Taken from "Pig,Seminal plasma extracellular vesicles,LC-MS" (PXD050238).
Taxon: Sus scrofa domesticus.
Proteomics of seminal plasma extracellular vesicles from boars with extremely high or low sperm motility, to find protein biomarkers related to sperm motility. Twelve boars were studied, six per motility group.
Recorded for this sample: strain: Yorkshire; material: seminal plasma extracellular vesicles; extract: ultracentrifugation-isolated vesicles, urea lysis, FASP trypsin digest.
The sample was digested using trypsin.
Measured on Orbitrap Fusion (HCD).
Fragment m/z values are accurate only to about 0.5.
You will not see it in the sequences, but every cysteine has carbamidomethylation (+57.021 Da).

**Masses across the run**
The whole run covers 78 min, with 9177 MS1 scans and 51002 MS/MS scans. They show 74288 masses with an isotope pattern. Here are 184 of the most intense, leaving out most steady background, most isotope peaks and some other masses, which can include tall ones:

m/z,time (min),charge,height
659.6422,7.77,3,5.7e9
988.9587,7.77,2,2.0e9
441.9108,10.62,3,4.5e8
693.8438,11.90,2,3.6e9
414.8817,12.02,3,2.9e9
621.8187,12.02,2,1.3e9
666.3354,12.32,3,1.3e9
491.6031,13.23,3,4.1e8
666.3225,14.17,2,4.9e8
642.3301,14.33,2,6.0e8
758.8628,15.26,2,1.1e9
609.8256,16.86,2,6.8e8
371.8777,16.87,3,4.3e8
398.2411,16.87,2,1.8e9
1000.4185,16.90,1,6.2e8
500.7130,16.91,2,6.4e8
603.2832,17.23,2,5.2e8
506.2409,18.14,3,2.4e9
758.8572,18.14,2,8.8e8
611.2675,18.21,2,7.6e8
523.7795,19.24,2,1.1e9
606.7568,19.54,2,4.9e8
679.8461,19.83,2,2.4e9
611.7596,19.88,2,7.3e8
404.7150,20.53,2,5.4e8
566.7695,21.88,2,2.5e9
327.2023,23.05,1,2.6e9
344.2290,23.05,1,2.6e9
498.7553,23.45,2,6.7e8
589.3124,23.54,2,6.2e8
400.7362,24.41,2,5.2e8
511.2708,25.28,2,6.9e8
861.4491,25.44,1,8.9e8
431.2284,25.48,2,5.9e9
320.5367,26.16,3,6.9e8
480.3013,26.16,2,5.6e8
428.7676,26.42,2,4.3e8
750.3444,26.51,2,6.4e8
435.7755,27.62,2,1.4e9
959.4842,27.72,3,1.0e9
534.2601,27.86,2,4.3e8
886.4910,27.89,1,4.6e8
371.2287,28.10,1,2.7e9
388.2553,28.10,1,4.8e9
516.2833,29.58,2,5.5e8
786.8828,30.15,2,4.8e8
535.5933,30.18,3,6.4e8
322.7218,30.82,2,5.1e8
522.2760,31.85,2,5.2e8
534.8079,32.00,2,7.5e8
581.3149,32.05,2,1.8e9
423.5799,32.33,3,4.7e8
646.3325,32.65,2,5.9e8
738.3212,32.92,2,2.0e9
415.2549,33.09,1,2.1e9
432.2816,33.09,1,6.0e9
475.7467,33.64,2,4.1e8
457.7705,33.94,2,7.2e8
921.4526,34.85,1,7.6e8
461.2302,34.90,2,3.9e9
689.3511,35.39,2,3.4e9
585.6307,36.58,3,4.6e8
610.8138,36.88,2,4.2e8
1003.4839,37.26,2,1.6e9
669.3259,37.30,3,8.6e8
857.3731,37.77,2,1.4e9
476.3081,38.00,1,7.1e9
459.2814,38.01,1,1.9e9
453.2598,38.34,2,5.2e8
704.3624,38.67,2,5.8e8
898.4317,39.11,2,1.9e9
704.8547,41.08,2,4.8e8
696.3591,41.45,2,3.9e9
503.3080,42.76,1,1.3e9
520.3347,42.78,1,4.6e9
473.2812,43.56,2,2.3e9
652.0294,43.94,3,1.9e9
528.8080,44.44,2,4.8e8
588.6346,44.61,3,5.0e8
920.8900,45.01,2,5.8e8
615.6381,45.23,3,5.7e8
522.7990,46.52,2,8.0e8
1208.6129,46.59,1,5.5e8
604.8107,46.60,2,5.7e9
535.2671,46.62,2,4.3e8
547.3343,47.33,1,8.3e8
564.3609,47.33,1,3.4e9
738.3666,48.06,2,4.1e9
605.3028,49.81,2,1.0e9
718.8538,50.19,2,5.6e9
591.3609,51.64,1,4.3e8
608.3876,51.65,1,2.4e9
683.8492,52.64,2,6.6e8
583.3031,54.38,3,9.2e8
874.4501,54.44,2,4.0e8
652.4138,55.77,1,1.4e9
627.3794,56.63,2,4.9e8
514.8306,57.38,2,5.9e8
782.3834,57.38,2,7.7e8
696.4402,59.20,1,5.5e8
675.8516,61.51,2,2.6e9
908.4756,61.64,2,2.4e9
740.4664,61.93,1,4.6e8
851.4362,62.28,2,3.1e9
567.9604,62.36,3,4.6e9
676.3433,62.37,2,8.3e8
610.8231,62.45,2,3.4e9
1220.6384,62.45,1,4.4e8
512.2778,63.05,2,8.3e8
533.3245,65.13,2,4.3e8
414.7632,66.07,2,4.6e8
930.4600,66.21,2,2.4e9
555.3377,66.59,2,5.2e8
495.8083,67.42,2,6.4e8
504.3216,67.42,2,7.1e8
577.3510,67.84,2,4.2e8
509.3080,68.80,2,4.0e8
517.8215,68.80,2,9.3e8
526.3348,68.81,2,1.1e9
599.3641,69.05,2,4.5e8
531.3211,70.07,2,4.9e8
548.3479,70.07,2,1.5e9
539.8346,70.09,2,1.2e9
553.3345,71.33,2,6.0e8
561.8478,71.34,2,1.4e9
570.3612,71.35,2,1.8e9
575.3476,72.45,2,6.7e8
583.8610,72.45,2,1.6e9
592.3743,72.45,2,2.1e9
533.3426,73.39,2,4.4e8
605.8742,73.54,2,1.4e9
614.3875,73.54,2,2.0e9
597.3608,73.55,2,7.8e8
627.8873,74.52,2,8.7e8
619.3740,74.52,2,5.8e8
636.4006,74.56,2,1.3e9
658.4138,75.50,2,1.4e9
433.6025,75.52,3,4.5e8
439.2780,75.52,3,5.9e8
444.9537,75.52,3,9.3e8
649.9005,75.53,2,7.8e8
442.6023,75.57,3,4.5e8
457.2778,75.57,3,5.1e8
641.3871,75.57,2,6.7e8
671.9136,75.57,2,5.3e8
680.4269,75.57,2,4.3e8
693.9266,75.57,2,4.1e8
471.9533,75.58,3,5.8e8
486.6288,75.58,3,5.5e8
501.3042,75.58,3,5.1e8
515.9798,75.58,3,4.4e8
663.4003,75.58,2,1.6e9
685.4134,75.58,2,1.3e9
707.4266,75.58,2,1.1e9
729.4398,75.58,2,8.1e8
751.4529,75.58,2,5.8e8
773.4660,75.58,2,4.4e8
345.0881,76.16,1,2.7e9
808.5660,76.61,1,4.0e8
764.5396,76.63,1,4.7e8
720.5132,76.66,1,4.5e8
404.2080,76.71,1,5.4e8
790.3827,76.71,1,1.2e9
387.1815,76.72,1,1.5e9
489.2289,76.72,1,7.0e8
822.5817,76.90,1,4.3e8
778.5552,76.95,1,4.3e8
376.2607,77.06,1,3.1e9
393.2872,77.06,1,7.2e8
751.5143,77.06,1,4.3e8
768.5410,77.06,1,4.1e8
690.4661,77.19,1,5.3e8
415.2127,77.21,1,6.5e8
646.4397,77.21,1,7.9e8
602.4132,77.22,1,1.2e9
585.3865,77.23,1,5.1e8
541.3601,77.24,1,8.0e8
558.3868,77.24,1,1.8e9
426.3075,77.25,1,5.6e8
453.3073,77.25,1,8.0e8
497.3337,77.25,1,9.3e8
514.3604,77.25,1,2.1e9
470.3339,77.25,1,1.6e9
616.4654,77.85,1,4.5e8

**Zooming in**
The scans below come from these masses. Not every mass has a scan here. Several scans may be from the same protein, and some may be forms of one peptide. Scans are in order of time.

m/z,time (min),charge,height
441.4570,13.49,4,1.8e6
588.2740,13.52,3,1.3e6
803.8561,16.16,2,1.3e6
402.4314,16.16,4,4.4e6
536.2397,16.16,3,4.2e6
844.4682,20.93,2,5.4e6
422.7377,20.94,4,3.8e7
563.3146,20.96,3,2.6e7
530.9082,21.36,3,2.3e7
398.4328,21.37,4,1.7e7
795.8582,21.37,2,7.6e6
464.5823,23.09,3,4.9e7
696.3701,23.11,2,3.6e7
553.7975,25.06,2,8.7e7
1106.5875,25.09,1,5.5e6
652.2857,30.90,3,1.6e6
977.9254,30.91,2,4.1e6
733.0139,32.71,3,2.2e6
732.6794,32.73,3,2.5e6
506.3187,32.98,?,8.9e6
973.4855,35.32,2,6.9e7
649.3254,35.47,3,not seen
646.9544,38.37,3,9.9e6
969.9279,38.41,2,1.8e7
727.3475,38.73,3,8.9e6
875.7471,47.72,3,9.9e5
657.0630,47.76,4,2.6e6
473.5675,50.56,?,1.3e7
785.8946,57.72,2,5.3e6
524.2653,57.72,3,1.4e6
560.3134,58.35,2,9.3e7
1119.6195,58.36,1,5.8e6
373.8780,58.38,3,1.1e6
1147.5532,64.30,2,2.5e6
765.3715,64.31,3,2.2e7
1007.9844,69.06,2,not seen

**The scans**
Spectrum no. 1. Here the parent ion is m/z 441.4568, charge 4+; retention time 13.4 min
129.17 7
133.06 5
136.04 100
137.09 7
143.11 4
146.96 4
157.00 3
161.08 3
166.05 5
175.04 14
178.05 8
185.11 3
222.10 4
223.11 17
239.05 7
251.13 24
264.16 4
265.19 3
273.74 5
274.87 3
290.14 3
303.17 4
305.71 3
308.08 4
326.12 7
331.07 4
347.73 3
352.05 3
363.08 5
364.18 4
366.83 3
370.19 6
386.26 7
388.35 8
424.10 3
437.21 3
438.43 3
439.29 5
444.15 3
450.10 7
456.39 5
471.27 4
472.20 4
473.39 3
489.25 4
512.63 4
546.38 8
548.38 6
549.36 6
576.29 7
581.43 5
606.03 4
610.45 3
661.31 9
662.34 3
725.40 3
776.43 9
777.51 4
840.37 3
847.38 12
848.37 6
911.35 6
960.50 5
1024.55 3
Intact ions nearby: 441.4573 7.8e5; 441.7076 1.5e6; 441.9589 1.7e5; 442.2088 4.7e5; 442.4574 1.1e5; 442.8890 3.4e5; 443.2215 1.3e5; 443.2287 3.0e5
Sequence: YSTHLHLADDCM[+15.9949]KR
ID confidence: 99%
Peak assignments: 136.04 is imm(Y), 175.04 is y1, 223.11 is a2, 251.13 is b2, 303.17 is y2, 352.05 is b3, 450.10 is y3, 456.39 is y7^2, 489.25 is b4, 581.43 is y9^2, 725.40 is y5, 840.37 is y6, 911.35 is y7, 1024.55 is y8

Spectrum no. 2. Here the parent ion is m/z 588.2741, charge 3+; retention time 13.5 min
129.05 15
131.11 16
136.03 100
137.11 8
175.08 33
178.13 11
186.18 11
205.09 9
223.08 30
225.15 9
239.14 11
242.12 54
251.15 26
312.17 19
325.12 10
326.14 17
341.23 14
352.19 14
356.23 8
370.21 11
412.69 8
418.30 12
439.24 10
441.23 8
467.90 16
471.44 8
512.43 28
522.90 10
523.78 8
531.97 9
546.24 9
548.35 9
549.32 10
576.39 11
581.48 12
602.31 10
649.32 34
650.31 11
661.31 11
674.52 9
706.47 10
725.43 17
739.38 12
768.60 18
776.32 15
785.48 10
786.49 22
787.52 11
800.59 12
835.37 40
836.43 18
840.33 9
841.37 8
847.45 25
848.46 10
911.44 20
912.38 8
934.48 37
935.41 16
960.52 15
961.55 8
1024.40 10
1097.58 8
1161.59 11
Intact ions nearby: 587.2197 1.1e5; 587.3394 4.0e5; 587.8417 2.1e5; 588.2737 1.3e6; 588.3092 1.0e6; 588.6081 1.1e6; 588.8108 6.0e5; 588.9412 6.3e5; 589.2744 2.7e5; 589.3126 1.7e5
Same neutral mass as scan 1, at another charge and at about the same time. Shared peaks include that scan's b2, b3, y1, y5, y6, y7, y8 and y9^2.
Sequence: YSTHLHLADDCM[+15.9949]KR
ID confidence: 99%
Peak assignments: 136.03 is imm(Y), 175.08 is y1, 223.08 is a2, 251.15 is b2, 352.19 is b3, 370.21 is b6^2, 581.48 is y9^2, 602.31 is b5, 706.47 is y11^2, 725.43 is y5, 739.38 is b6, 800.59 is y13^2, 840.33 is y6, 911.44 is y7, 912.38 is y7 iso1, 1024.40 is y8, 1161.59 is y9

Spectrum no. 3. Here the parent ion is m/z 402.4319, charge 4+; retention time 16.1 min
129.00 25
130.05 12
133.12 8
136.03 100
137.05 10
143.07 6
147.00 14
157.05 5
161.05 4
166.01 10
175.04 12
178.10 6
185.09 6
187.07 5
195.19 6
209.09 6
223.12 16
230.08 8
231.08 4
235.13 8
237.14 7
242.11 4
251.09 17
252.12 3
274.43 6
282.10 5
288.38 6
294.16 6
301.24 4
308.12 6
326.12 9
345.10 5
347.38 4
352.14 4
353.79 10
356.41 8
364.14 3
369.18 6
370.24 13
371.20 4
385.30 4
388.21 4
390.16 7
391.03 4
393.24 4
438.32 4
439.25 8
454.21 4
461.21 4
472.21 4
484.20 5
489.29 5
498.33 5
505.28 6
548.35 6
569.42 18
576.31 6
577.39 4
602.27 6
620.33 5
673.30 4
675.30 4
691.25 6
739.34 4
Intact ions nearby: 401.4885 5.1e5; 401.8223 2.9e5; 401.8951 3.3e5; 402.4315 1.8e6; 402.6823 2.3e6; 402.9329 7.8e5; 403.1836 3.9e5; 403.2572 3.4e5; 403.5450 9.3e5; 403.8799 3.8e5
Against scan 1, this peptide measures about 156.10 Da lighter. Recurring here: scan 1's b2, b3 and b4. Shifted by that mass: that scan's y2 to 147.00 (y1 here), y3 to 294.16 (y2 here).
Sequence: YSTHLHLADDCM[+15.9949]K
ID confidence: 99%
Peak assignments: 129.00 is y1-18, 136.03 is imm(Y), 147.00 is y1, 223.12 is a2, 251.09 is b2, 294.16 is y2, 352.14 is b3, 370.24 is b6^2, 454.21 is y3, 489.29 is b4, 602.27 is b5, 739.34 is b6

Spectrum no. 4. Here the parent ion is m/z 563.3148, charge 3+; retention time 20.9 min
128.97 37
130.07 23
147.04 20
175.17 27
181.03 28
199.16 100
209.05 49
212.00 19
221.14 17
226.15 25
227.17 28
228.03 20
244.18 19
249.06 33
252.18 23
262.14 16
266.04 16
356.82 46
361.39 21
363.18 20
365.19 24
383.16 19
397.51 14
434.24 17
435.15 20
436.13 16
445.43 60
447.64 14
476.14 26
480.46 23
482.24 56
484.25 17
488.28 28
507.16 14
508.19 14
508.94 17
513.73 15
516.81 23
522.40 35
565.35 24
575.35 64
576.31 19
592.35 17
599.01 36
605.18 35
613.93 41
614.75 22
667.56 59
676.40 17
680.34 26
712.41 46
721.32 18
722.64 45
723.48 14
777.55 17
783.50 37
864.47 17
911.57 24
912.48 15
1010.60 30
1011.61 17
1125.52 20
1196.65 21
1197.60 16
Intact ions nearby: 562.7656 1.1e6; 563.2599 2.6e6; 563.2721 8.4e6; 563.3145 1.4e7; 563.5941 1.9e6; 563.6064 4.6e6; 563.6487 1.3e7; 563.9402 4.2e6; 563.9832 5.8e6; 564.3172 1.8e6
Sequence: LIQHAN[+0.9840]VQAHSSLIR
ID confidence: 85%
Also possible: LIQHANVQ[+0.9840]AHSSLIR [10%]
Peak assignments, assuming the first: 175.17 is y1, 199.16 is a2, 227.17 is b2, 262.14 is y7^3, 356.82 is y6^2, 445.43 is y12^3, 488.28 is y4, 575.35 is y5, 576.31 is y5 iso1, 599.01 is y11^2, 667.56 is y12^2, 712.41 is y6, 777.55 is b7, 783.50 is y7, 911.57 is y8, 912.48 is y8 iso1, 1010.60 is y9, 1011.61 is y9 iso1, 1125.52 is y10, 1196.65 is y11, 1197.60 is y11 iso1

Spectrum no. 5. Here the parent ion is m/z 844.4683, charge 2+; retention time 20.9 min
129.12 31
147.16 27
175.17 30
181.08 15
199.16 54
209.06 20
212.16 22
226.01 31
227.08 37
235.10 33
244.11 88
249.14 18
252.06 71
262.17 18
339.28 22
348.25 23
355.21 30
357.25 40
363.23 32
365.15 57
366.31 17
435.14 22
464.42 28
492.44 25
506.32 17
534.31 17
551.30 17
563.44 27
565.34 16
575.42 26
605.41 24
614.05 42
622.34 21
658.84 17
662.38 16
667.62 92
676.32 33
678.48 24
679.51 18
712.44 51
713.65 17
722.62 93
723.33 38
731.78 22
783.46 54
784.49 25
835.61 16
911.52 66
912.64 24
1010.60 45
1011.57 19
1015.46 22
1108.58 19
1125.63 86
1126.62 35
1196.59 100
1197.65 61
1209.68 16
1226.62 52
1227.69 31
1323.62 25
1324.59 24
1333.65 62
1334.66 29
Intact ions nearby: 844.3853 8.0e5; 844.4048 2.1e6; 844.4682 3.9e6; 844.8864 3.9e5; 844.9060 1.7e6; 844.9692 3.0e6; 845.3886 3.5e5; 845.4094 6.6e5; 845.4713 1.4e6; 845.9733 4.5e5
The same neutral mass as scan 4, in a different charge state and at about the same time. The peaks in common include that scan's y5, y6, y7, y8, y9, y10, y11 and y12^2.
Sequence: LIQHAN[+0.9840]VQAHSSLIR
ID confidence: 95%
Peak assignments: 175.17 is y1, 199.16 is a2, 209.06 is b2-18, 227.08 is b2, 355.21 is b3, 492.44 is b4, 563.44 is b5 or y10^2, 575.42 is y5, 667.62 is y12^2, 678.48 is b6, 712.44 is y6, 783.46 is y7, 784.49 is y7 iso1, 835.61 is precursor-18^2, 911.52 is y8, 912.64 is y8 iso1, 1010.60 is y9, 1011.57 is y9 iso1, 1108.58 is y10-17, 1125.63 is y10, 1126.62 is y10 iso1, 1196.59 is y11, 1197.65 is y11 iso1, 1333.65 is y12, 1334.66 is y12 iso1

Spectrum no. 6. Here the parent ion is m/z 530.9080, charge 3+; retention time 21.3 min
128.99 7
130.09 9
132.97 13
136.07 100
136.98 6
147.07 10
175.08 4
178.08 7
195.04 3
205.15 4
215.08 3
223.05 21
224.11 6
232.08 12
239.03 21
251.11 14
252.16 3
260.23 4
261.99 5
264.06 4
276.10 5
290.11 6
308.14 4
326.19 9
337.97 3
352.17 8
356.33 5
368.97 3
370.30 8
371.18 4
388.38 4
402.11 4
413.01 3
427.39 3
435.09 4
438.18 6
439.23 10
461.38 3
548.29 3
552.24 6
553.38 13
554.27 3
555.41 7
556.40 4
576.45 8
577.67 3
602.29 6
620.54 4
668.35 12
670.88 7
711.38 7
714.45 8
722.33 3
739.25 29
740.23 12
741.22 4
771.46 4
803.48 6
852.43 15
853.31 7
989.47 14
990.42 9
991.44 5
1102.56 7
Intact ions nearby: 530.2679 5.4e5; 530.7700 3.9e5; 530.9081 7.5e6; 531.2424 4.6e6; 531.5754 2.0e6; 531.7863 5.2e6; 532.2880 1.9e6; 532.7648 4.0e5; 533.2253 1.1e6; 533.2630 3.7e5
Compared with scan 3, the neutral mass is about 16.00 Da lighter. Shared peaks include that scan's b2, b3, b5 and y1. Shifted by that mass: that scan's y3 to 438.18.
Sequence: YSTHLHLADDCMK
ID confidence: 99%
Peak assignments: 130.09 is y1-17, 136.07 is imm(Y), 147.07 is y1, 223.05 is a2, 251.11 is b2, 352.17 is b3, 438.18 is y3, 553.38 is y4, 554.27 is y4 iso1, 602.29 is b5, 620.54 is y10^2, 668.35 is y5, 670.88 is y11^2, 714.45 is y12^2, 739.25 is y6, 740.23 is y6 iso1, 852.43 is y7 or b7, 989.47 is y8, 990.42 is y8 iso1, 1102.56 is y9

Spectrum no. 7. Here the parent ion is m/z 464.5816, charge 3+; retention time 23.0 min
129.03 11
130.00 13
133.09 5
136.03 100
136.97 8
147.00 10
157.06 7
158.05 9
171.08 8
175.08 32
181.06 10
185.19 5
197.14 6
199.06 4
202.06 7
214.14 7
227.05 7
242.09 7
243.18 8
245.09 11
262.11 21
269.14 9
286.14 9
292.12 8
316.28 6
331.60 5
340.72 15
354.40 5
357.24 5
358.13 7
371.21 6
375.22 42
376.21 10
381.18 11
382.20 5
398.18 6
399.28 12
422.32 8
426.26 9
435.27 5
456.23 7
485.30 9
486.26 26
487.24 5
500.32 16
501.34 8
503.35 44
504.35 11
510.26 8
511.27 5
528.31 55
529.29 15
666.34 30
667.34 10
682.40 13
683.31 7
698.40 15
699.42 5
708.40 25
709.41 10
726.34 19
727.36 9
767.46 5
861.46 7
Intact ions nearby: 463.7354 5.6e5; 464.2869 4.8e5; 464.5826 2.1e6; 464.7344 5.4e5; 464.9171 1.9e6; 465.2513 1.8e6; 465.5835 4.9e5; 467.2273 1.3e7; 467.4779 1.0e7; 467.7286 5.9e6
Sequence: ERLEPTYQLSR
ID confidence: 99%
Peak assignments: 136.03 is imm(Y), 157.06 is y1-18, 158.05 is y1-17, 175.08 is y1, 245.09 is y2-17, 262.11 is y2, 269.14 is b2-17, 286.14 is b2, 357.24 is y3-18, 371.21 is a3, 375.22 is y3, 376.21 is y3 iso1, 381.18 is b3-18, 399.28 is b3, 485.30 is y4-18, 486.26 is y4-17, 487.24 is y4-17 iso1, 500.32 is a4 or b8-18^2, 503.35 is y4, 504.35 is y4 iso1, 510.26 is b4-18, 528.31 is b4, 529.29 is b4 iso1, 666.34 is y5, 667.34 is y5 iso1, 708.40 is b6-18, 709.41 is b6-18 iso1, 726.34 is b6, 727.36 is b6 iso1, 767.46 is y6

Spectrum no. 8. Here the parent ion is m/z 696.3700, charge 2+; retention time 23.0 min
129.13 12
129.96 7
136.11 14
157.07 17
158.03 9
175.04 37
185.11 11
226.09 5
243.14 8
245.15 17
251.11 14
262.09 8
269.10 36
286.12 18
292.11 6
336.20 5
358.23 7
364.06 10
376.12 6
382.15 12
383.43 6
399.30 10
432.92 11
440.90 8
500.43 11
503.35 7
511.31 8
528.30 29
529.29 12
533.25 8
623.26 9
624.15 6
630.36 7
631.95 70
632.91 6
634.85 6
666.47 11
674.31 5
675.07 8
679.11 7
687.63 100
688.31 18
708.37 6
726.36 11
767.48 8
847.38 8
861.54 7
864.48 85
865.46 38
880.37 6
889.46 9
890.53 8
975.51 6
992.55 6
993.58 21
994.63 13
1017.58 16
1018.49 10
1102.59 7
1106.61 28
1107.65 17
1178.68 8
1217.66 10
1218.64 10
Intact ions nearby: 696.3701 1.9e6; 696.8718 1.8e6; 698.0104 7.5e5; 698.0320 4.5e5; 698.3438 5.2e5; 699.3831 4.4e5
Same neutral mass as scan 7, in a different charge state and at about the same time. The peaks in common include that scan's b3, b4, b6, y1, y2, y4, y5 and y6.
Sequence: ERLEPTYQLSR
ID confidence: 99%
Peak assignments: 136.11 is imm(Y), 157.07 is y1-18, 175.04 is y1, 245.15 is y2-17, 262.09 is y2, 269.10 is b2-17, 286.12 is b2, 358.23 is y3-17, 382.15 is b3-17, 399.30 is b3, 432.92 is y7^2, 503.35 is y4, 511.31 is b4-17, 528.30 is b4, 529.29 is b4 iso1, 631.95 is y10^2, 666.47 is y5, 687.63 is precursor-18^2, 708.37 is b6-18, 726.36 is b6, 767.48 is y6, 861.54 is a7, 864.48 is y7, 865.46 is y7 iso1, 889.46 is b7, 975.51 is y8-18, 993.58 is y8, 994.63 is y8 iso1, 1017.58 is b8, 1018.49 is b8 iso1, 1102.59 is a9, 1106.61 is y9, 1107.65 is y9 iso1, 1217.66 is b10

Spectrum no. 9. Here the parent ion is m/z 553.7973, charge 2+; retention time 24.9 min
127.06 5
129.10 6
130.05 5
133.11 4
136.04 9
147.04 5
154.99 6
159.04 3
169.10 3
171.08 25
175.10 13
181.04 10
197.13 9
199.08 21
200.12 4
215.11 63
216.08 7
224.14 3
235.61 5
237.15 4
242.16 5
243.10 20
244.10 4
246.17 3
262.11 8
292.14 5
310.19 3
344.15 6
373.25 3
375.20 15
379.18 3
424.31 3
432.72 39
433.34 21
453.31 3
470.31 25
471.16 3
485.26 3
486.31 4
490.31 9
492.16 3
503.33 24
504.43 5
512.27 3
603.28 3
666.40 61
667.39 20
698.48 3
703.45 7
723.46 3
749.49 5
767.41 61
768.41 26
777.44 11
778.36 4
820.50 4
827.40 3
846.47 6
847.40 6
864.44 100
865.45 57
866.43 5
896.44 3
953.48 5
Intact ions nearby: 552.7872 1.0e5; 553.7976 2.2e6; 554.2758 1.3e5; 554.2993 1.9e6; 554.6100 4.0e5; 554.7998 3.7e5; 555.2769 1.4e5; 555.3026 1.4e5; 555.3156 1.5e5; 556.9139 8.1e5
Relative to scan 7, this peptide measures about 285.14 Da lighter. Shared peaks include scan 7's y1, y2, y3, y4, y5 and y6. Moved by the same mass: scan 7's b4 to 243.10 (b2 here).
Sequence: LEPTYQLSR
ID confidence: 99%
Peak assignments: 136.04 is imm(Y), 175.10 is y1, 215.11 is a2, 243.10 is b2, 262.11 is y2, 375.20 is y3, 432.72 is y7^2, 485.26 is y4-18, 486.31 is y4-17, 503.33 is y4, 504.43 is y4 iso1, 666.40 is y5, 667.39 is y5 iso1, 767.41 is y6, 768.41 is y6 iso1, 827.40 is b7-18, 846.47 is y7-18, 847.40 is y7-17, 864.44 is y7, 865.45 is y7 iso1

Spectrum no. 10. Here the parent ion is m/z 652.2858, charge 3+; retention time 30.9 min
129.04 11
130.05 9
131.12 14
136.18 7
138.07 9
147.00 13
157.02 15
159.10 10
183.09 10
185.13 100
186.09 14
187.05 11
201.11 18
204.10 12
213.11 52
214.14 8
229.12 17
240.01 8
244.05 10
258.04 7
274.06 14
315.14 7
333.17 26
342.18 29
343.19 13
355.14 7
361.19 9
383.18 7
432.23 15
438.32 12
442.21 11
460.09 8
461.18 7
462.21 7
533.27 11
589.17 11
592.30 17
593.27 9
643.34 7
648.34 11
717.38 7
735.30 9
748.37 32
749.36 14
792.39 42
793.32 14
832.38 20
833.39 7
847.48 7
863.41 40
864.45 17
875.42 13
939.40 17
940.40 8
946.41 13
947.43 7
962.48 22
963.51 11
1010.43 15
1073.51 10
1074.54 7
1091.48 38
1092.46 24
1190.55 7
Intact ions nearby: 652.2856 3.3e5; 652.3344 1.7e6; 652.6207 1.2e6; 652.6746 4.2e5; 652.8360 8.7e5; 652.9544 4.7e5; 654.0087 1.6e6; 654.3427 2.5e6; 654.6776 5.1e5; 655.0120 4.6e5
Sequence: LCSVEQDLAM[+15.9949]GSDAEGEK
ID confidence: 98%
Peak assignments: 147.00 is y1, 274.06 is b2, 315.14 is y3-18, 333.17 is y3, 361.19 is b3, 432.23 is a4, 442.21 is b4-18, 462.21 is y4, 533.27 is y5, 589.17 is b5, 648.34 is y6, 735.30 is y7, 748.37 is y14^2, 792.39 is y8, 793.32 is y8 iso1, 832.38 is b7, 833.39 is b7 iso1, 939.40 is y9, 940.40 is y9 iso1, 1010.43 is y10

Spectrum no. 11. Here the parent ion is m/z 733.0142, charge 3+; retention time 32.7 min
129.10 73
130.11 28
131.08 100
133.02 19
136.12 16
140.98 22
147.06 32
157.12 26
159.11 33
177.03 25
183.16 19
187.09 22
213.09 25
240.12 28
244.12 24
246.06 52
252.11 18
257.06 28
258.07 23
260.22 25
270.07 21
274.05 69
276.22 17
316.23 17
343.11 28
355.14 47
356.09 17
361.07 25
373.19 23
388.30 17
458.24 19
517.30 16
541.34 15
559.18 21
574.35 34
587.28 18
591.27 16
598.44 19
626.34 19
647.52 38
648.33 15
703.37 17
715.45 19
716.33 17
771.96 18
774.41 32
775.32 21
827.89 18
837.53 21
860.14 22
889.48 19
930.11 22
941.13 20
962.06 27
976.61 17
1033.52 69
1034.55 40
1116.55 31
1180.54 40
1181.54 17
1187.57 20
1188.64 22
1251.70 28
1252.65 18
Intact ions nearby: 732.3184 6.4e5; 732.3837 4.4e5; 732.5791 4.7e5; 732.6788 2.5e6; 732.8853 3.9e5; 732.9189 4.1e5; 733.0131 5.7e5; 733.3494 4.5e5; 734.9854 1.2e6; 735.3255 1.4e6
Sequence: LCSVEQDLAM[+15.9949]GSDAEGEKIK selected as M+1
ID confidence: 99%
Peak assignments: 129.10 is y1-18, 131.08 is y2^2, 147.06 is y1, 246.06 is a2, 260.22 is y2, 274.05 is b2, 343.11 is b3-18, 361.07 is b3, 388.30 is y3, 517.30 is y4, 574.35 is y5, 591.27 is y11^2, 626.34 is y12^2, 703.37 is y6, 774.41 is y7, 889.48 is y8, 962.06 is y18^2, 976.61 is y9, 1033.52 is y10, 1034.55 is y10 iso1, 1180.54 is y11, 1181.54 is y11 iso1, 1251.70 is y12, 1252.65 is y12 iso1

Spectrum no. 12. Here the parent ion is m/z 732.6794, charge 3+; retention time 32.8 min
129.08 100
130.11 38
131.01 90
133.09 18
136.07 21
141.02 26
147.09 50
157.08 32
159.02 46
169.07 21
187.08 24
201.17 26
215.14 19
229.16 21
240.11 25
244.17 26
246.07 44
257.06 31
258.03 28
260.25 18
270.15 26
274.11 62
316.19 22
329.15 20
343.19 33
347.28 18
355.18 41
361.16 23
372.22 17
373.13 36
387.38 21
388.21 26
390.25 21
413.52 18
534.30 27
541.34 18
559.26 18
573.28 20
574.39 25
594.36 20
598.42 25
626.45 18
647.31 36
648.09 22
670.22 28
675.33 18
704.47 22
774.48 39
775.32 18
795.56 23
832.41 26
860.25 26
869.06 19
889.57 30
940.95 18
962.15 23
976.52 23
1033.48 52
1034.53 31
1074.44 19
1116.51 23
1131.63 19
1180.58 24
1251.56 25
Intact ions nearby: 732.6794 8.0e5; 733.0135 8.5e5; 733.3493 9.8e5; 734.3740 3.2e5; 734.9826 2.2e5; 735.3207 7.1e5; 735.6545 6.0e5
Relative to scan 10, the neutral mass is about 241.18 Da heavier. Recurring here: that scan's b2, b3, b7 and y1. Moved by the same mass: that scan's y3 to 574.39 (y5 here), y5 to 774.48 (y7 here), y6 to 889.57 (y8 here), y7 to 976.52 (y9 here), y8 to 1033.48 (y10 here).
Sequence: LCSVEQDLAM[+15.9949]GSDAEGEKIK
ID confidence: 99%
Peak assignments: 129.08 is y1-18, 147.09 is y1, 246.07 is a2, 260.25 is y2, 274.11 is b2, 343.19 is b3-18, 361.16 is b3, 388.21 is y3, 573.28 is b10-18^2, 574.39 is y5, 626.45 is y12^2, 774.48 is y7, 775.32 is y7 iso1, 795.56 is y15-18^2, 832.41 is b7, 869.06 is y16^2, 889.57 is y8, 962.15 is y18^2, 976.52 is y9, 1033.48 is y10, 1034.53 is y10 iso1, 1180.58 is y11, 1251.56 is y12

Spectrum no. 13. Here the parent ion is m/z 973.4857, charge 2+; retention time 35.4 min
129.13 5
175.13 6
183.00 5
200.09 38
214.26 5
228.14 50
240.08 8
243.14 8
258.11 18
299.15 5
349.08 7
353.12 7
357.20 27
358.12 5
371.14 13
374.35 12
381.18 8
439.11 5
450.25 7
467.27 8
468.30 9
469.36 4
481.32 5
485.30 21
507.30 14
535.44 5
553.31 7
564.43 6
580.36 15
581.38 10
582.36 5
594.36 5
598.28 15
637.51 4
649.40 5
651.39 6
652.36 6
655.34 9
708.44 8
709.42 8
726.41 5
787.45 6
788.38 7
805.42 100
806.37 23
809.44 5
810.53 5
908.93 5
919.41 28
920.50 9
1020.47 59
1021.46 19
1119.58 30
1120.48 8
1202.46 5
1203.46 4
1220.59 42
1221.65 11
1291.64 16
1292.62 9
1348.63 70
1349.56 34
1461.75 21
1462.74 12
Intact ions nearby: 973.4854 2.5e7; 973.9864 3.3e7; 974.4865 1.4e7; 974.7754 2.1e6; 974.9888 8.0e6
Sequence: NLEQLGATVTNPGGSGTSSR
ID confidence: 99%
Peak assignments: 175.13 is y1, 200.09 is a2, 228.14 is b2, 349.08 is y3, 357.20 is b3, 358.12 is b3 iso1, 450.25 is y4, 467.27 is b4-18, 468.30 is b4-17, 485.30 is b4, 507.30 is y5, 580.36 is b5-18, 594.36 is y6, 598.28 is b5, 651.39 is y7, 655.34 is b6, 708.44 is y8 or b7-18, 726.41 is b7, 787.45 is y9-18, 788.38 is y9-17, 805.42 is y9, 806.37 is y9 iso1, 809.44 is b8-18, 810.53 is b8-17, 919.41 is y10, 920.50 is y10 iso1, 1020.47 is y11, 1021.46 is y11 iso1, 1119.58 is y12, 1120.48 is y12 iso1, 1220.59 is y13, 1291.64 is y14, 1292.62 is y14 iso1, 1348.63 is y15, 1349.56 is y15 iso1, 1461.75 is y16, 1462.74 is y16 iso1

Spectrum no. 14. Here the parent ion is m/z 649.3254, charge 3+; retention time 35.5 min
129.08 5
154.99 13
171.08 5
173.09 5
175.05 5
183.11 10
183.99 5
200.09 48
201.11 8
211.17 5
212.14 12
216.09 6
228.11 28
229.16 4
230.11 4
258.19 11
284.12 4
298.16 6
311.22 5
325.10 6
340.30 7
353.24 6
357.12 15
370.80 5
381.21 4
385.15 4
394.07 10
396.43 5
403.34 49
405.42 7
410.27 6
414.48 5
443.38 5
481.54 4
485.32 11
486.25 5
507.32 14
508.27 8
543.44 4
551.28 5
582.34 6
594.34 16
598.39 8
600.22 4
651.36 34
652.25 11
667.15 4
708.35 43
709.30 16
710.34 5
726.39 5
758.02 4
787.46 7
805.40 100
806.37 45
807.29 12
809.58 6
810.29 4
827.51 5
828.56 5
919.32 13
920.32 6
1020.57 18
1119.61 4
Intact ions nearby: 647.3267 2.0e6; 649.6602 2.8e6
Same neutral mass as scan 13, at another charge and at about the same time. The peaks in common include scan 13's b5, b7, y5, y6, y7, y9, y11 and y12.
Sequence: NLEQLGATVTNPGGSGTSSR
ID confidence: 99%
Peak assignments: 200.09 is a2, 211.17 is b2-17, 228.11 is b2, 340.30 is b3-17, 357.12 is b3, 403.34 is y9^2, 485.32 is b4, 507.32 is y5, 594.34 is y6, 598.39 is b5, 651.36 is y7, 652.25 is y7 iso1, 708.35 is y8, 709.30 is y8 iso1, 726.39 is b7, 787.46 is y9-18, 805.40 is y9, 806.37 is y9 iso1, 827.51 is b8, 1020.57 is y11, 1119.61 is y12

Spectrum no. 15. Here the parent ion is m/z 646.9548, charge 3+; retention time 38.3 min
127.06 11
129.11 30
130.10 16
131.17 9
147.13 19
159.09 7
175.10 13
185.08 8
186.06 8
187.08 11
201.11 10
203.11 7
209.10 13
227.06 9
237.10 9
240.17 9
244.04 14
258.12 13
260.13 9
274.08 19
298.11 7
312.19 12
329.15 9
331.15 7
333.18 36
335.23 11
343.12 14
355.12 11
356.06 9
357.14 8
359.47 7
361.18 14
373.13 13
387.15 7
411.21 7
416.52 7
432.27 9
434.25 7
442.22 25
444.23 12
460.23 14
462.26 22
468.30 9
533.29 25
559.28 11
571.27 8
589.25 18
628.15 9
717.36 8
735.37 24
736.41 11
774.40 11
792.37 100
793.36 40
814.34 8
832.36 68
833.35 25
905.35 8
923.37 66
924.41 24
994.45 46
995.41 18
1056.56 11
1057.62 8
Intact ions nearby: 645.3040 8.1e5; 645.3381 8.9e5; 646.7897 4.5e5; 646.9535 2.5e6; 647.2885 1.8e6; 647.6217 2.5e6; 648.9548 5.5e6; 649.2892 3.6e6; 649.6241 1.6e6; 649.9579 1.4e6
Compared with scan 10, the neutral mass is about 15.99 Da lighter. Shared peaks include scan 10's b3, b5, y1, y3, y4, y5, y7 and y8. Shifted by that mass: scan 10's y9 to 923.37, y10 to 994.45.
Sequence: LCSVEQDLAMGSDAEGEK
ID confidence: 99%
Peak assignments: 129.11 is y1-18, 147.13 is y1, 258.12 is y2-18, 274.08 is b2, 333.18 is y3, 343.12 is b3-18, 361.18 is b3, 432.27 is a4, 442.22 is b4-18, 444.23 is y4-18, 460.23 is b4, 462.26 is y4, 533.29 is y5, 571.27 is b5-18, 589.25 is b5, 735.37 is y7, 736.41 is y7 iso1, 792.37 is y8, 793.36 is y8 iso1, 814.34 is b7-18, 832.36 is b7 or b16^2, 905.35 is y9-18, 923.37 is y9, 924.41 is y9 iso1, 994.45 is y10, 995.41 is y10 iso1

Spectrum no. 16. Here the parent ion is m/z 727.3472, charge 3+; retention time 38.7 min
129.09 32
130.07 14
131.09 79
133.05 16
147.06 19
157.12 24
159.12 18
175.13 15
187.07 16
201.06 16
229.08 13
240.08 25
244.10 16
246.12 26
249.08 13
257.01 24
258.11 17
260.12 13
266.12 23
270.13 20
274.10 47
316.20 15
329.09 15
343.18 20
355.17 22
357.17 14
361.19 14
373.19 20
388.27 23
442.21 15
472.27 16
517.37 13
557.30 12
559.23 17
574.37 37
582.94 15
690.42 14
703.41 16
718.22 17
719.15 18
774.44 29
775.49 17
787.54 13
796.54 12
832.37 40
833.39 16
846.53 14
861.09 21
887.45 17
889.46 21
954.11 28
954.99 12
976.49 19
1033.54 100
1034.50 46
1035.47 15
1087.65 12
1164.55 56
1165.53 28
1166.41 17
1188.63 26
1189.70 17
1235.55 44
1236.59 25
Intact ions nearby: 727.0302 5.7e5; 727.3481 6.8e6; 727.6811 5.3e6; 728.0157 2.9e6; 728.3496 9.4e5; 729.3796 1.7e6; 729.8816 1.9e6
Against scan 12, this peptide measures about 16.00 Da lighter. Recurring here: scan 12's y1, y2, y3, y5, y7, y8, y9 and y10. Moved by the same mass, divided by the ion's charge: scan 12's y11 to 1164.55, y12 to 1235.55, y16^2 to 861.09, y18^2 to 954.11.
Sequence: LCSVEQDLAMGSDAEGEKIK
ID confidence: 99%
Peak assignments: 129.09 is y1-18, 131.09 is y2^2, 147.06 is y1, 246.12 is a2, 260.12 is y2, 274.10 is b2, 343.18 is b3-18, 361.19 is b3, 388.27 is y3, 442.21 is b4-18, 517.37 is y4, 557.30 is y5-17, 574.37 is y5, 582.94 is y11^2, 703.41 is y6, 774.44 is y7, 775.49 is y7 iso1, 787.54 is y15-18^2, 796.54 is y15^2, 832.37 is b7 or b16^2, 861.09 is y16^2, 889.46 is y8, 954.11 is y18^2, 976.49 is y9, 1033.54 is y10, 1034.50 is y10 iso1, 1164.55 is y11, 1165.53 is y11 iso1, 1235.55 is y12, 1236.59 is y12 iso1

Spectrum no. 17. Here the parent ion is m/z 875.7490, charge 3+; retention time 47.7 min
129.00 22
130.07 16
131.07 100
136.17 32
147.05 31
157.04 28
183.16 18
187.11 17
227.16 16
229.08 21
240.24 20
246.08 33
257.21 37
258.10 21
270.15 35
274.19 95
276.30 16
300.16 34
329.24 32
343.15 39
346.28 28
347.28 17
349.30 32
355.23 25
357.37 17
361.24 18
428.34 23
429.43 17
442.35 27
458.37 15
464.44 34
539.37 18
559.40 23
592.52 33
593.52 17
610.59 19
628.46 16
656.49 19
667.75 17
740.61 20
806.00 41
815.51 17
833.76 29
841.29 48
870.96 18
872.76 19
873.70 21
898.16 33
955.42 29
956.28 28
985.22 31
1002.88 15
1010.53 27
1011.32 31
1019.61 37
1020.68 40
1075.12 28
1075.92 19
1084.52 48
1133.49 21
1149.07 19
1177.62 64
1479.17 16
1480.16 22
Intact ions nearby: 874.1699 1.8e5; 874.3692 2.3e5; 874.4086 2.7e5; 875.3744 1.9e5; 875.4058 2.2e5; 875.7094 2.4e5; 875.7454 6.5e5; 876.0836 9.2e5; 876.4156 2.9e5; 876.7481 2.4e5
Compared with scan 16, this peptide measures about 445.21 Da heavier. Shared peaks include scan 16's b2, b3 and y1. Moved by the same mass: scan 16's y3 to 833.76 (y7 here), y5 to 1019.61 (y9 here).
Sequence: LCSVEQDLAMGSDAEGEKIKDAMK
ID confidence: 99%
Peak assignments: 147.05 is y1, 246.08 is a2, 274.19 is b2, 343.15 is b3-18, 349.30 is y3, 361.24 is b3, 442.35 is b4-18, 464.44 is y4, 592.52 is y5, 593.52 is y5 iso1, 610.59 is y11^2, 667.75 is y12^2, 815.51 is b7-17 or y7-18, 833.76 is y7, 841.29 is y16^2, 955.42 is y18^2, 1019.61 is y9, 1133.49 is y21^2

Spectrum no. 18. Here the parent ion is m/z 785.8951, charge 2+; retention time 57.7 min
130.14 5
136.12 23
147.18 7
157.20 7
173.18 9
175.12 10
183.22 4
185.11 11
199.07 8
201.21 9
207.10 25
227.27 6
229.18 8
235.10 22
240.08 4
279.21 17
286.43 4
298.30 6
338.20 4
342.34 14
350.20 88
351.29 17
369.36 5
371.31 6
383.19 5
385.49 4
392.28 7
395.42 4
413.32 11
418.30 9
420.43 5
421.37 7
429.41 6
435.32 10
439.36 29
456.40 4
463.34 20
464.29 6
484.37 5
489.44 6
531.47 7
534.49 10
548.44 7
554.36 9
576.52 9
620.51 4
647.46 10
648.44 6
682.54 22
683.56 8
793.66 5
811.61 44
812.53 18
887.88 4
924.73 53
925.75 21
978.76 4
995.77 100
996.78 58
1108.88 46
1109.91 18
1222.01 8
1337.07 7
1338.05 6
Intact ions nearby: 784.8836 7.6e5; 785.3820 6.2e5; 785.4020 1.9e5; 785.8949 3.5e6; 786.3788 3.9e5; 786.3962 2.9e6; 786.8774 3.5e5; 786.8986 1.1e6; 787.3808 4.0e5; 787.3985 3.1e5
Sequence: AYDLLAIEQDTYR
ID confidence: 99%
Peak assignments: 136.12 is imm(Y), 157.20 is y1-18, 175.12 is y1, 207.10 is a2, 235.10 is b2, 338.20 is y2, 350.20 is b3, 351.29 is b3 iso1, 421.37 is y3-18, 435.32 is a4, 439.36 is y3, 463.34 is b4, 464.29 is b4 iso1, 548.44 is a5, 554.36 is y4, 576.52 is b5, 647.46 is b6, 682.54 is y5, 683.56 is y5 iso1, 811.61 is y6, 812.53 is y6 iso1, 924.73 is y7, 925.75 is y7 iso1, 995.77 is y8, 996.78 is y8 iso1, 1108.88 is y9, 1109.91 is y9 iso1

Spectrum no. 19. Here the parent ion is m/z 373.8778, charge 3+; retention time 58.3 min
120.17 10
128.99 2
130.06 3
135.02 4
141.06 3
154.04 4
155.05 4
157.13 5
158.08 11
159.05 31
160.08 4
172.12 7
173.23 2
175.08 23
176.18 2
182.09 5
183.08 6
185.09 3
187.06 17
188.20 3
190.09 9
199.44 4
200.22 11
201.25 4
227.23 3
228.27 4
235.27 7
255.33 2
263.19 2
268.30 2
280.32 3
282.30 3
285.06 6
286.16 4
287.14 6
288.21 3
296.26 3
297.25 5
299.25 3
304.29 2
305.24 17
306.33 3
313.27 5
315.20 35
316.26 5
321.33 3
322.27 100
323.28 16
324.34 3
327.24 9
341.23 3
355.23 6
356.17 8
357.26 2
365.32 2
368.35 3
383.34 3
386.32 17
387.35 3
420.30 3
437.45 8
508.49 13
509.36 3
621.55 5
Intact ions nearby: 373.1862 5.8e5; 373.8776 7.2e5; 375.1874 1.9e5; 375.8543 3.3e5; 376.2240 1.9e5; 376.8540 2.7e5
Sequence: SVQALIADFR
ID confidence: 99%
Peak assignments: 120.17 is imm(F), 158.08 is y1-17 or b3^2, 159.05 is a2, 175.08 is y1, 187.06 is b2, 305.24 is y2-17, 315.20 is b3, 322.27 is y2, 386.32 is b4, 387.35 is b4 iso1, 437.45 is y3, 508.49 is y4 or y9-17^2, 621.55 is y5

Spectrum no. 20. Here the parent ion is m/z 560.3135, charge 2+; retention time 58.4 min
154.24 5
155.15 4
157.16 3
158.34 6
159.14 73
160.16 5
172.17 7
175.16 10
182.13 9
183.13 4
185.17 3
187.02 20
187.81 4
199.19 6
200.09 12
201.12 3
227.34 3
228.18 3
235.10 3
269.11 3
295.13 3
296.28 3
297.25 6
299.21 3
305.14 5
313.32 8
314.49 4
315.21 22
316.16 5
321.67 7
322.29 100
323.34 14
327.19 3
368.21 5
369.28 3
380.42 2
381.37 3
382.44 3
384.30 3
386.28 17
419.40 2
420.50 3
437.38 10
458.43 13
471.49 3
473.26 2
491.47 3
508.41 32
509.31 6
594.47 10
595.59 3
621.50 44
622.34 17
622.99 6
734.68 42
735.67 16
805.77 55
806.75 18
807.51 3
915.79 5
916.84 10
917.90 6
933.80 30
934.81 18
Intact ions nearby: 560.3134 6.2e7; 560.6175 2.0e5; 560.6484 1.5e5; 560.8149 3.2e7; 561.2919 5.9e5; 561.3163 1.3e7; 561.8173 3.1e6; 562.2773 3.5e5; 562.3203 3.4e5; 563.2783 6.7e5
The same neutral mass as scan 19, in a different charge state and at about the same time. Shared peaks include scan 19's b2, b3, b4, y1, y2, y3 and y5.
Sequence: SVQALIADFR
ID confidence: 99%
Peak assignments: 157.16 is y1-18, 159.14 is a2, 175.16 is y1, 187.02 is b2, 297.25 is b3-18, 315.21 is b3, 322.29 is y2, 386.28 is b4, 419.40 is y3-18, 437.38 is y3, 458.43 is y8-18^2, 491.47 is y4-17, 508.41 is y4, 509.31 is y4 iso1, 594.47 is b6-18, 621.50 is y5, 622.34 is y5 iso1, 734.68 is y6, 735.67 is y6 iso1, 805.77 is y7, 806.75 is y7 iso1, 915.79 is y8-18, 933.80 is y8, 934.81 is y8 iso1

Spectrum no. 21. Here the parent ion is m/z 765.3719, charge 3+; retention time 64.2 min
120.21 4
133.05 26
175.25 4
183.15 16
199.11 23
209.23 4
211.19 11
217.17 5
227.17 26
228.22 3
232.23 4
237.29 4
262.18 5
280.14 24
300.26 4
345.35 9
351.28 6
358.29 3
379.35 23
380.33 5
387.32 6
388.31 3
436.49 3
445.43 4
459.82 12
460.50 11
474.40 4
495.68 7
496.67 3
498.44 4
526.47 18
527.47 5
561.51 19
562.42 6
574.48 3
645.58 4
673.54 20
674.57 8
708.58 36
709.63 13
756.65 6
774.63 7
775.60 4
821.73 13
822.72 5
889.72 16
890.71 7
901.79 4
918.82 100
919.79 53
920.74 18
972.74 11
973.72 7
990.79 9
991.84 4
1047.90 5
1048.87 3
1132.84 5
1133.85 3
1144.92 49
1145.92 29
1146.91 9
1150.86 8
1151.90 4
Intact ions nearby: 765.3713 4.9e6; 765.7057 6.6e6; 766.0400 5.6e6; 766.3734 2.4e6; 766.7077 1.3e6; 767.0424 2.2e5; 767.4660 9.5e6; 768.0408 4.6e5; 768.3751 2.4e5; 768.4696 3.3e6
Sequence: AAHVFFTDTCPEPLFSELGR
ID confidence: 99%
Peak assignments: 120.21 is imm(F), 175.25 is y1, 232.23 is y2, 280.14 is b3, 345.35 is y3, 379.35 is b4, 380.33 is b4 iso1, 445.43 is b8^2, 474.40 is y4, 526.47 is b5, 527.47 is b5 iso1, 561.51 is y5, 562.42 is y5 iso1, 673.54 is b6, 674.57 is b6 iso1, 708.58 is y6, 709.63 is y6 iso1, 756.65 is b7-18, 774.63 is b7, 775.60 is b7 iso1, 821.73 is y7, 822.72 is y7 iso1, 889.72 is b8, 890.71 is b8 iso1, 918.82 is y8, 919.79 is y8 iso1, 972.74 is b9-18, 973.72 is b9-18 iso1, 990.79 is b9, 991.84 is b9 iso1, 1047.90 is y9, 1048.87 is y9 iso1, 1144.92 is y10, 1145.92 is y10 iso1, 1150.86 is b10, 1151.90 is b10 iso1

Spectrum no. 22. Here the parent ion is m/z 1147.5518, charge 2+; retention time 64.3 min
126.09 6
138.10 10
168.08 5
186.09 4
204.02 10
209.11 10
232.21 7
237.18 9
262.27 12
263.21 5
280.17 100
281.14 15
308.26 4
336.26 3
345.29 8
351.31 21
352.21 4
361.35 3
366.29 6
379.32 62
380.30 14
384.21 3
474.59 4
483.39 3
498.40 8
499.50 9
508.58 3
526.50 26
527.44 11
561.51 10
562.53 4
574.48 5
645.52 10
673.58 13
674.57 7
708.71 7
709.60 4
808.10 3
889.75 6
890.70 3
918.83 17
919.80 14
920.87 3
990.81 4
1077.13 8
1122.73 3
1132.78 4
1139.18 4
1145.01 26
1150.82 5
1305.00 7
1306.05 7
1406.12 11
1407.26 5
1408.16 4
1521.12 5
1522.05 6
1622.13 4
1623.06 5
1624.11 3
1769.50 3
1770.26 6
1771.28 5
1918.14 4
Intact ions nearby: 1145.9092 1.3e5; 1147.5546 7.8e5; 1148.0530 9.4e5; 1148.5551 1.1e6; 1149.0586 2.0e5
Same neutral mass as scan 21, at another charge and at about the same time. Recurring here: scan 21's b10, y2, y3, y4, y5, y6, y8 and y10.
Sequence: AAHVFFTDTCPEPLFSELGR
ID confidence: 99%
Peak assignments: 232.21 is y2, 262.27 is b3-18, 280.17 is b3, 345.29 is y3, 351.31 is a4, 361.35 is b4-18, 379.32 is b4, 380.30 is b4 iso1, 474.59 is y4, 498.40 is a5, 508.58 is b5-18, 526.50 is b5, 527.44 is b5 iso1, 561.51 is y5, 562.53 is y5 iso1, 645.52 is a6, 673.58 is b6, 674.57 is b6 iso1, 708.71 is y6, 709.60 is y6 iso1, 889.75 is b8, 890.70 is b8 iso1, 918.83 is y8, 990.81 is b9, 1122.73 is a10, 1132.78 is b10-18, 1145.01 is y10, 1150.82 is b10, 1305.00 is y11, 1306.05 is y11 iso1, 1406.12 is y12, 1407.26 is y12 iso1, 1622.13 is y14, 1623.06 is y14 iso1

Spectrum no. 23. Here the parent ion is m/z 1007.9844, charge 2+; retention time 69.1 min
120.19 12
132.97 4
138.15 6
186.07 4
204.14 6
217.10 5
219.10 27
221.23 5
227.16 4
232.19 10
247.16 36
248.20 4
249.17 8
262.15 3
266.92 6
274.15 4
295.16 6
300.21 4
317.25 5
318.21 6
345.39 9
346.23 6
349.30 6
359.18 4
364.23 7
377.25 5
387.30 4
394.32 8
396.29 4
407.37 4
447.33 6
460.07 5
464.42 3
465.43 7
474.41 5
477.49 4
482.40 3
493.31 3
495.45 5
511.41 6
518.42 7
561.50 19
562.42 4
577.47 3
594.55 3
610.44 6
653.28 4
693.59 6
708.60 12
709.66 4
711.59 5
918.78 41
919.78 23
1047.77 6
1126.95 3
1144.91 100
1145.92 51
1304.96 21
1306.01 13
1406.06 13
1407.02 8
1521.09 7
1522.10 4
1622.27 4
Relative to scan 22, the neutral mass is about 279.13 Da lighter. The peaks in common include scan 22's y3, y4, y5, y6, y8, y10, y11 and y12. Shifted by that mass: that scan's b5 to 247.16 (b2 here), b6 to 394.32 (b3 here), b8 to 610.44 (b5 here), b9 to 711.59 (b6 here).
Sequence: VFFTDTCPEPLFSELGR
ID confidence: 99%
Peak assignments: 120.19 is imm(F), 219.10 is a2, 232.19 is y2, 247.16 is b2, 345.39 is y3, 394.32 is b3, 460.07 is y8^2, 474.41 is y4, 477.49 is b4-18, 495.45 is b4, 561.50 is y5, 562.42 is y5 iso1, 610.44 is b5, 653.28 is y11^2, 693.59 is b6-18, 708.60 is y6, 709.66 is y6 iso1, 711.59 is b6, 918.78 is y8, 919.78 is y8 iso1, 1047.77 is y9, 1144.91 is y10, 1145.92 is y10 iso1, 1304.96 is y11, 1306.01 is y11 iso1, 1406.06 is y12, 1407.02 is y12 iso1, 1521.09 is y13, 1522.10 is y13 iso1

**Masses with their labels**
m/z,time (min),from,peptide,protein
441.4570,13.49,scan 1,YSTHLHLADDCM[+15.9949]KR,Syntaxin-binding protein 1 (A0A480K7E6)
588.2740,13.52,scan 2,YSTHLHLADDCM[+15.9949]KR,Syntaxin-binding protein 1 (A0A480K7E6)
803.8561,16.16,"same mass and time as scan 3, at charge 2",YSTHLHLADDCM[+15.9949]K,Syntaxin-binding protein 1 (A0A480K7E6)
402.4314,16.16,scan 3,YSTHLHLADDCM[+15.9949]K,Syntaxin-binding protein 1 (A0A480K7E6)
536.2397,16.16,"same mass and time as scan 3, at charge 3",YSTHLHLADDCM[+15.9949]K,Syntaxin-binding protein 1 (A0A480K7E6)
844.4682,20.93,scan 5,LIQHAN[+0.9840]VQAHSSLIR,Syntaxin-binding protein 1 (A0A480K7E6)
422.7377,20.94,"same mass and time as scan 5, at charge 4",LIQHAN[+0.9840]VQAHSSLIR,Syntaxin-binding protein 1 (A0A480K7E6)
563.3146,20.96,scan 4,LIQHAN[+0.9840]VQAHSSLIR (site uncertain),Syntaxin-binding protein 1 (A0A480K7E6)
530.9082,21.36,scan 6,YSTHLHLADDCMK,Syntaxin-binding protein 1 (A0A480K7E6)
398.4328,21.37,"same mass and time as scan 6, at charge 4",YSTHLHLADDCMK,Syntaxin-binding protein 1 (A0A480K7E6)
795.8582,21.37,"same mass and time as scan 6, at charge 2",YSTHLHLADDCMK,Syntaxin-binding protein 1 (A0A480K7E6)
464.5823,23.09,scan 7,ERLEPTYQLSR,Syntaxin-binding protein 1 (A0A480K7E6)
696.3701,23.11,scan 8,ERLEPTYQLSR,Syntaxin-binding protein 1 (A0A480K7E6)
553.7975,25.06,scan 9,LEPTYQLSR,Syntaxin-binding protein 1 (A0A480K7E6)
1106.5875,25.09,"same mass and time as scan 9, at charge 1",LEPTYQLSR,Syntaxin-binding protein 1 (A0A480K7E6)
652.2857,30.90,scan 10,LCSVEQDLAM[+15.9949]GSDAEGEK,Syntaxin-binding protein 1 (A0A480K7E6)
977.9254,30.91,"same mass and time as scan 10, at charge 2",LCSVEQDLAM[+15.9949]GSDAEGEK,Syntaxin-binding protein 1 (A0A480K7E6)
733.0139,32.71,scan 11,LCSVEQDLAM[+15.9949]GSDAEGEKIK selected as M+1,Syntaxin-binding protein 1 (A0A480K7E6)
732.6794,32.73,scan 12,LCSVEQDLAM[+15.9949]GSDAEGEKIK,Syntaxin-binding protein 1 (A0A480K7E6)
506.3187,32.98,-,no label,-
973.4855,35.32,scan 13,NLEQLGATVTNPGGSGTSSR,Syntaxin-binding protein 1 (A0A480K7E6)
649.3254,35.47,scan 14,NLEQLGATVTNPGGSGTSSR,Syntaxin-binding protein 1 (A0A480K7E6)
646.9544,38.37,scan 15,LCSVEQDLAMGSDAEGEK,Syntaxin-binding protein 1 (A0A480K7E6)
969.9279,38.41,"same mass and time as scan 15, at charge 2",LCSVEQDLAMGSDAEGEK,Syntaxin-binding protein 1 (A0A480K7E6)
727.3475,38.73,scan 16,LCSVEQDLAMGSDAEGEKIK,Syntaxin-binding protein 1 (A0A480K7E6)
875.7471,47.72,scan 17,LCSVEQDLAMGSDAEGEKIKDAMK,Syntaxin-binding protein 1 (A0A480K7E6)
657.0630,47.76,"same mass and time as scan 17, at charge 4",LCSVEQDLAMGSDAEGEKIKDAMK,Syntaxin-binding protein 1 (A0A480K7E6)
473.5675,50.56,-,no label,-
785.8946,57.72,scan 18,AYDLLAIEQDTYR,Syntaxin-binding protein 1 (A0A480K7E6)
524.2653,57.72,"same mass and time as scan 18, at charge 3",AYDLLAIEQDTYR,Syntaxin-binding protein 1 (A0A480K7E6)
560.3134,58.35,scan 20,SVQALIADFR,Syntaxin-binding protein 1 (A0A480K7E6)
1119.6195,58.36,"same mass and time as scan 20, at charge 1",SVQALIADFR,Syntaxin-binding protein 1 (A0A480K7E6)
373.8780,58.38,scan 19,SVQALIADFR,Syntaxin-binding protein 1 (A0A480K7E6)
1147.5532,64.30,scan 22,AAHVFFTDTCPEPLFSELGR,Syntaxin-binding protein 1 (A0A480K7E6)
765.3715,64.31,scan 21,AAHVFFTDTCPEPLFSELGR,Syntaxin-binding protein 1 (A0A480K7E6)
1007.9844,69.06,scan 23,VFFTDTCPEPLFSELGR,Syntaxin-binding protein 1 (A0A480K7E6)

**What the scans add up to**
- Scans 1, 2, 3, 4, 5, 6, 7, 8, 9, 10, 11, 12, 13, 14, 15, 16, 17, 18, 19, 20, 21, 22 and 23: 13 peptides of Syntaxin-binding protein 1 (A0A480K7E6). These scans cover residues 98-107, 116-135, 268-280, 358-371, 379-402, 440-474 and 479-489 of its 608 residues.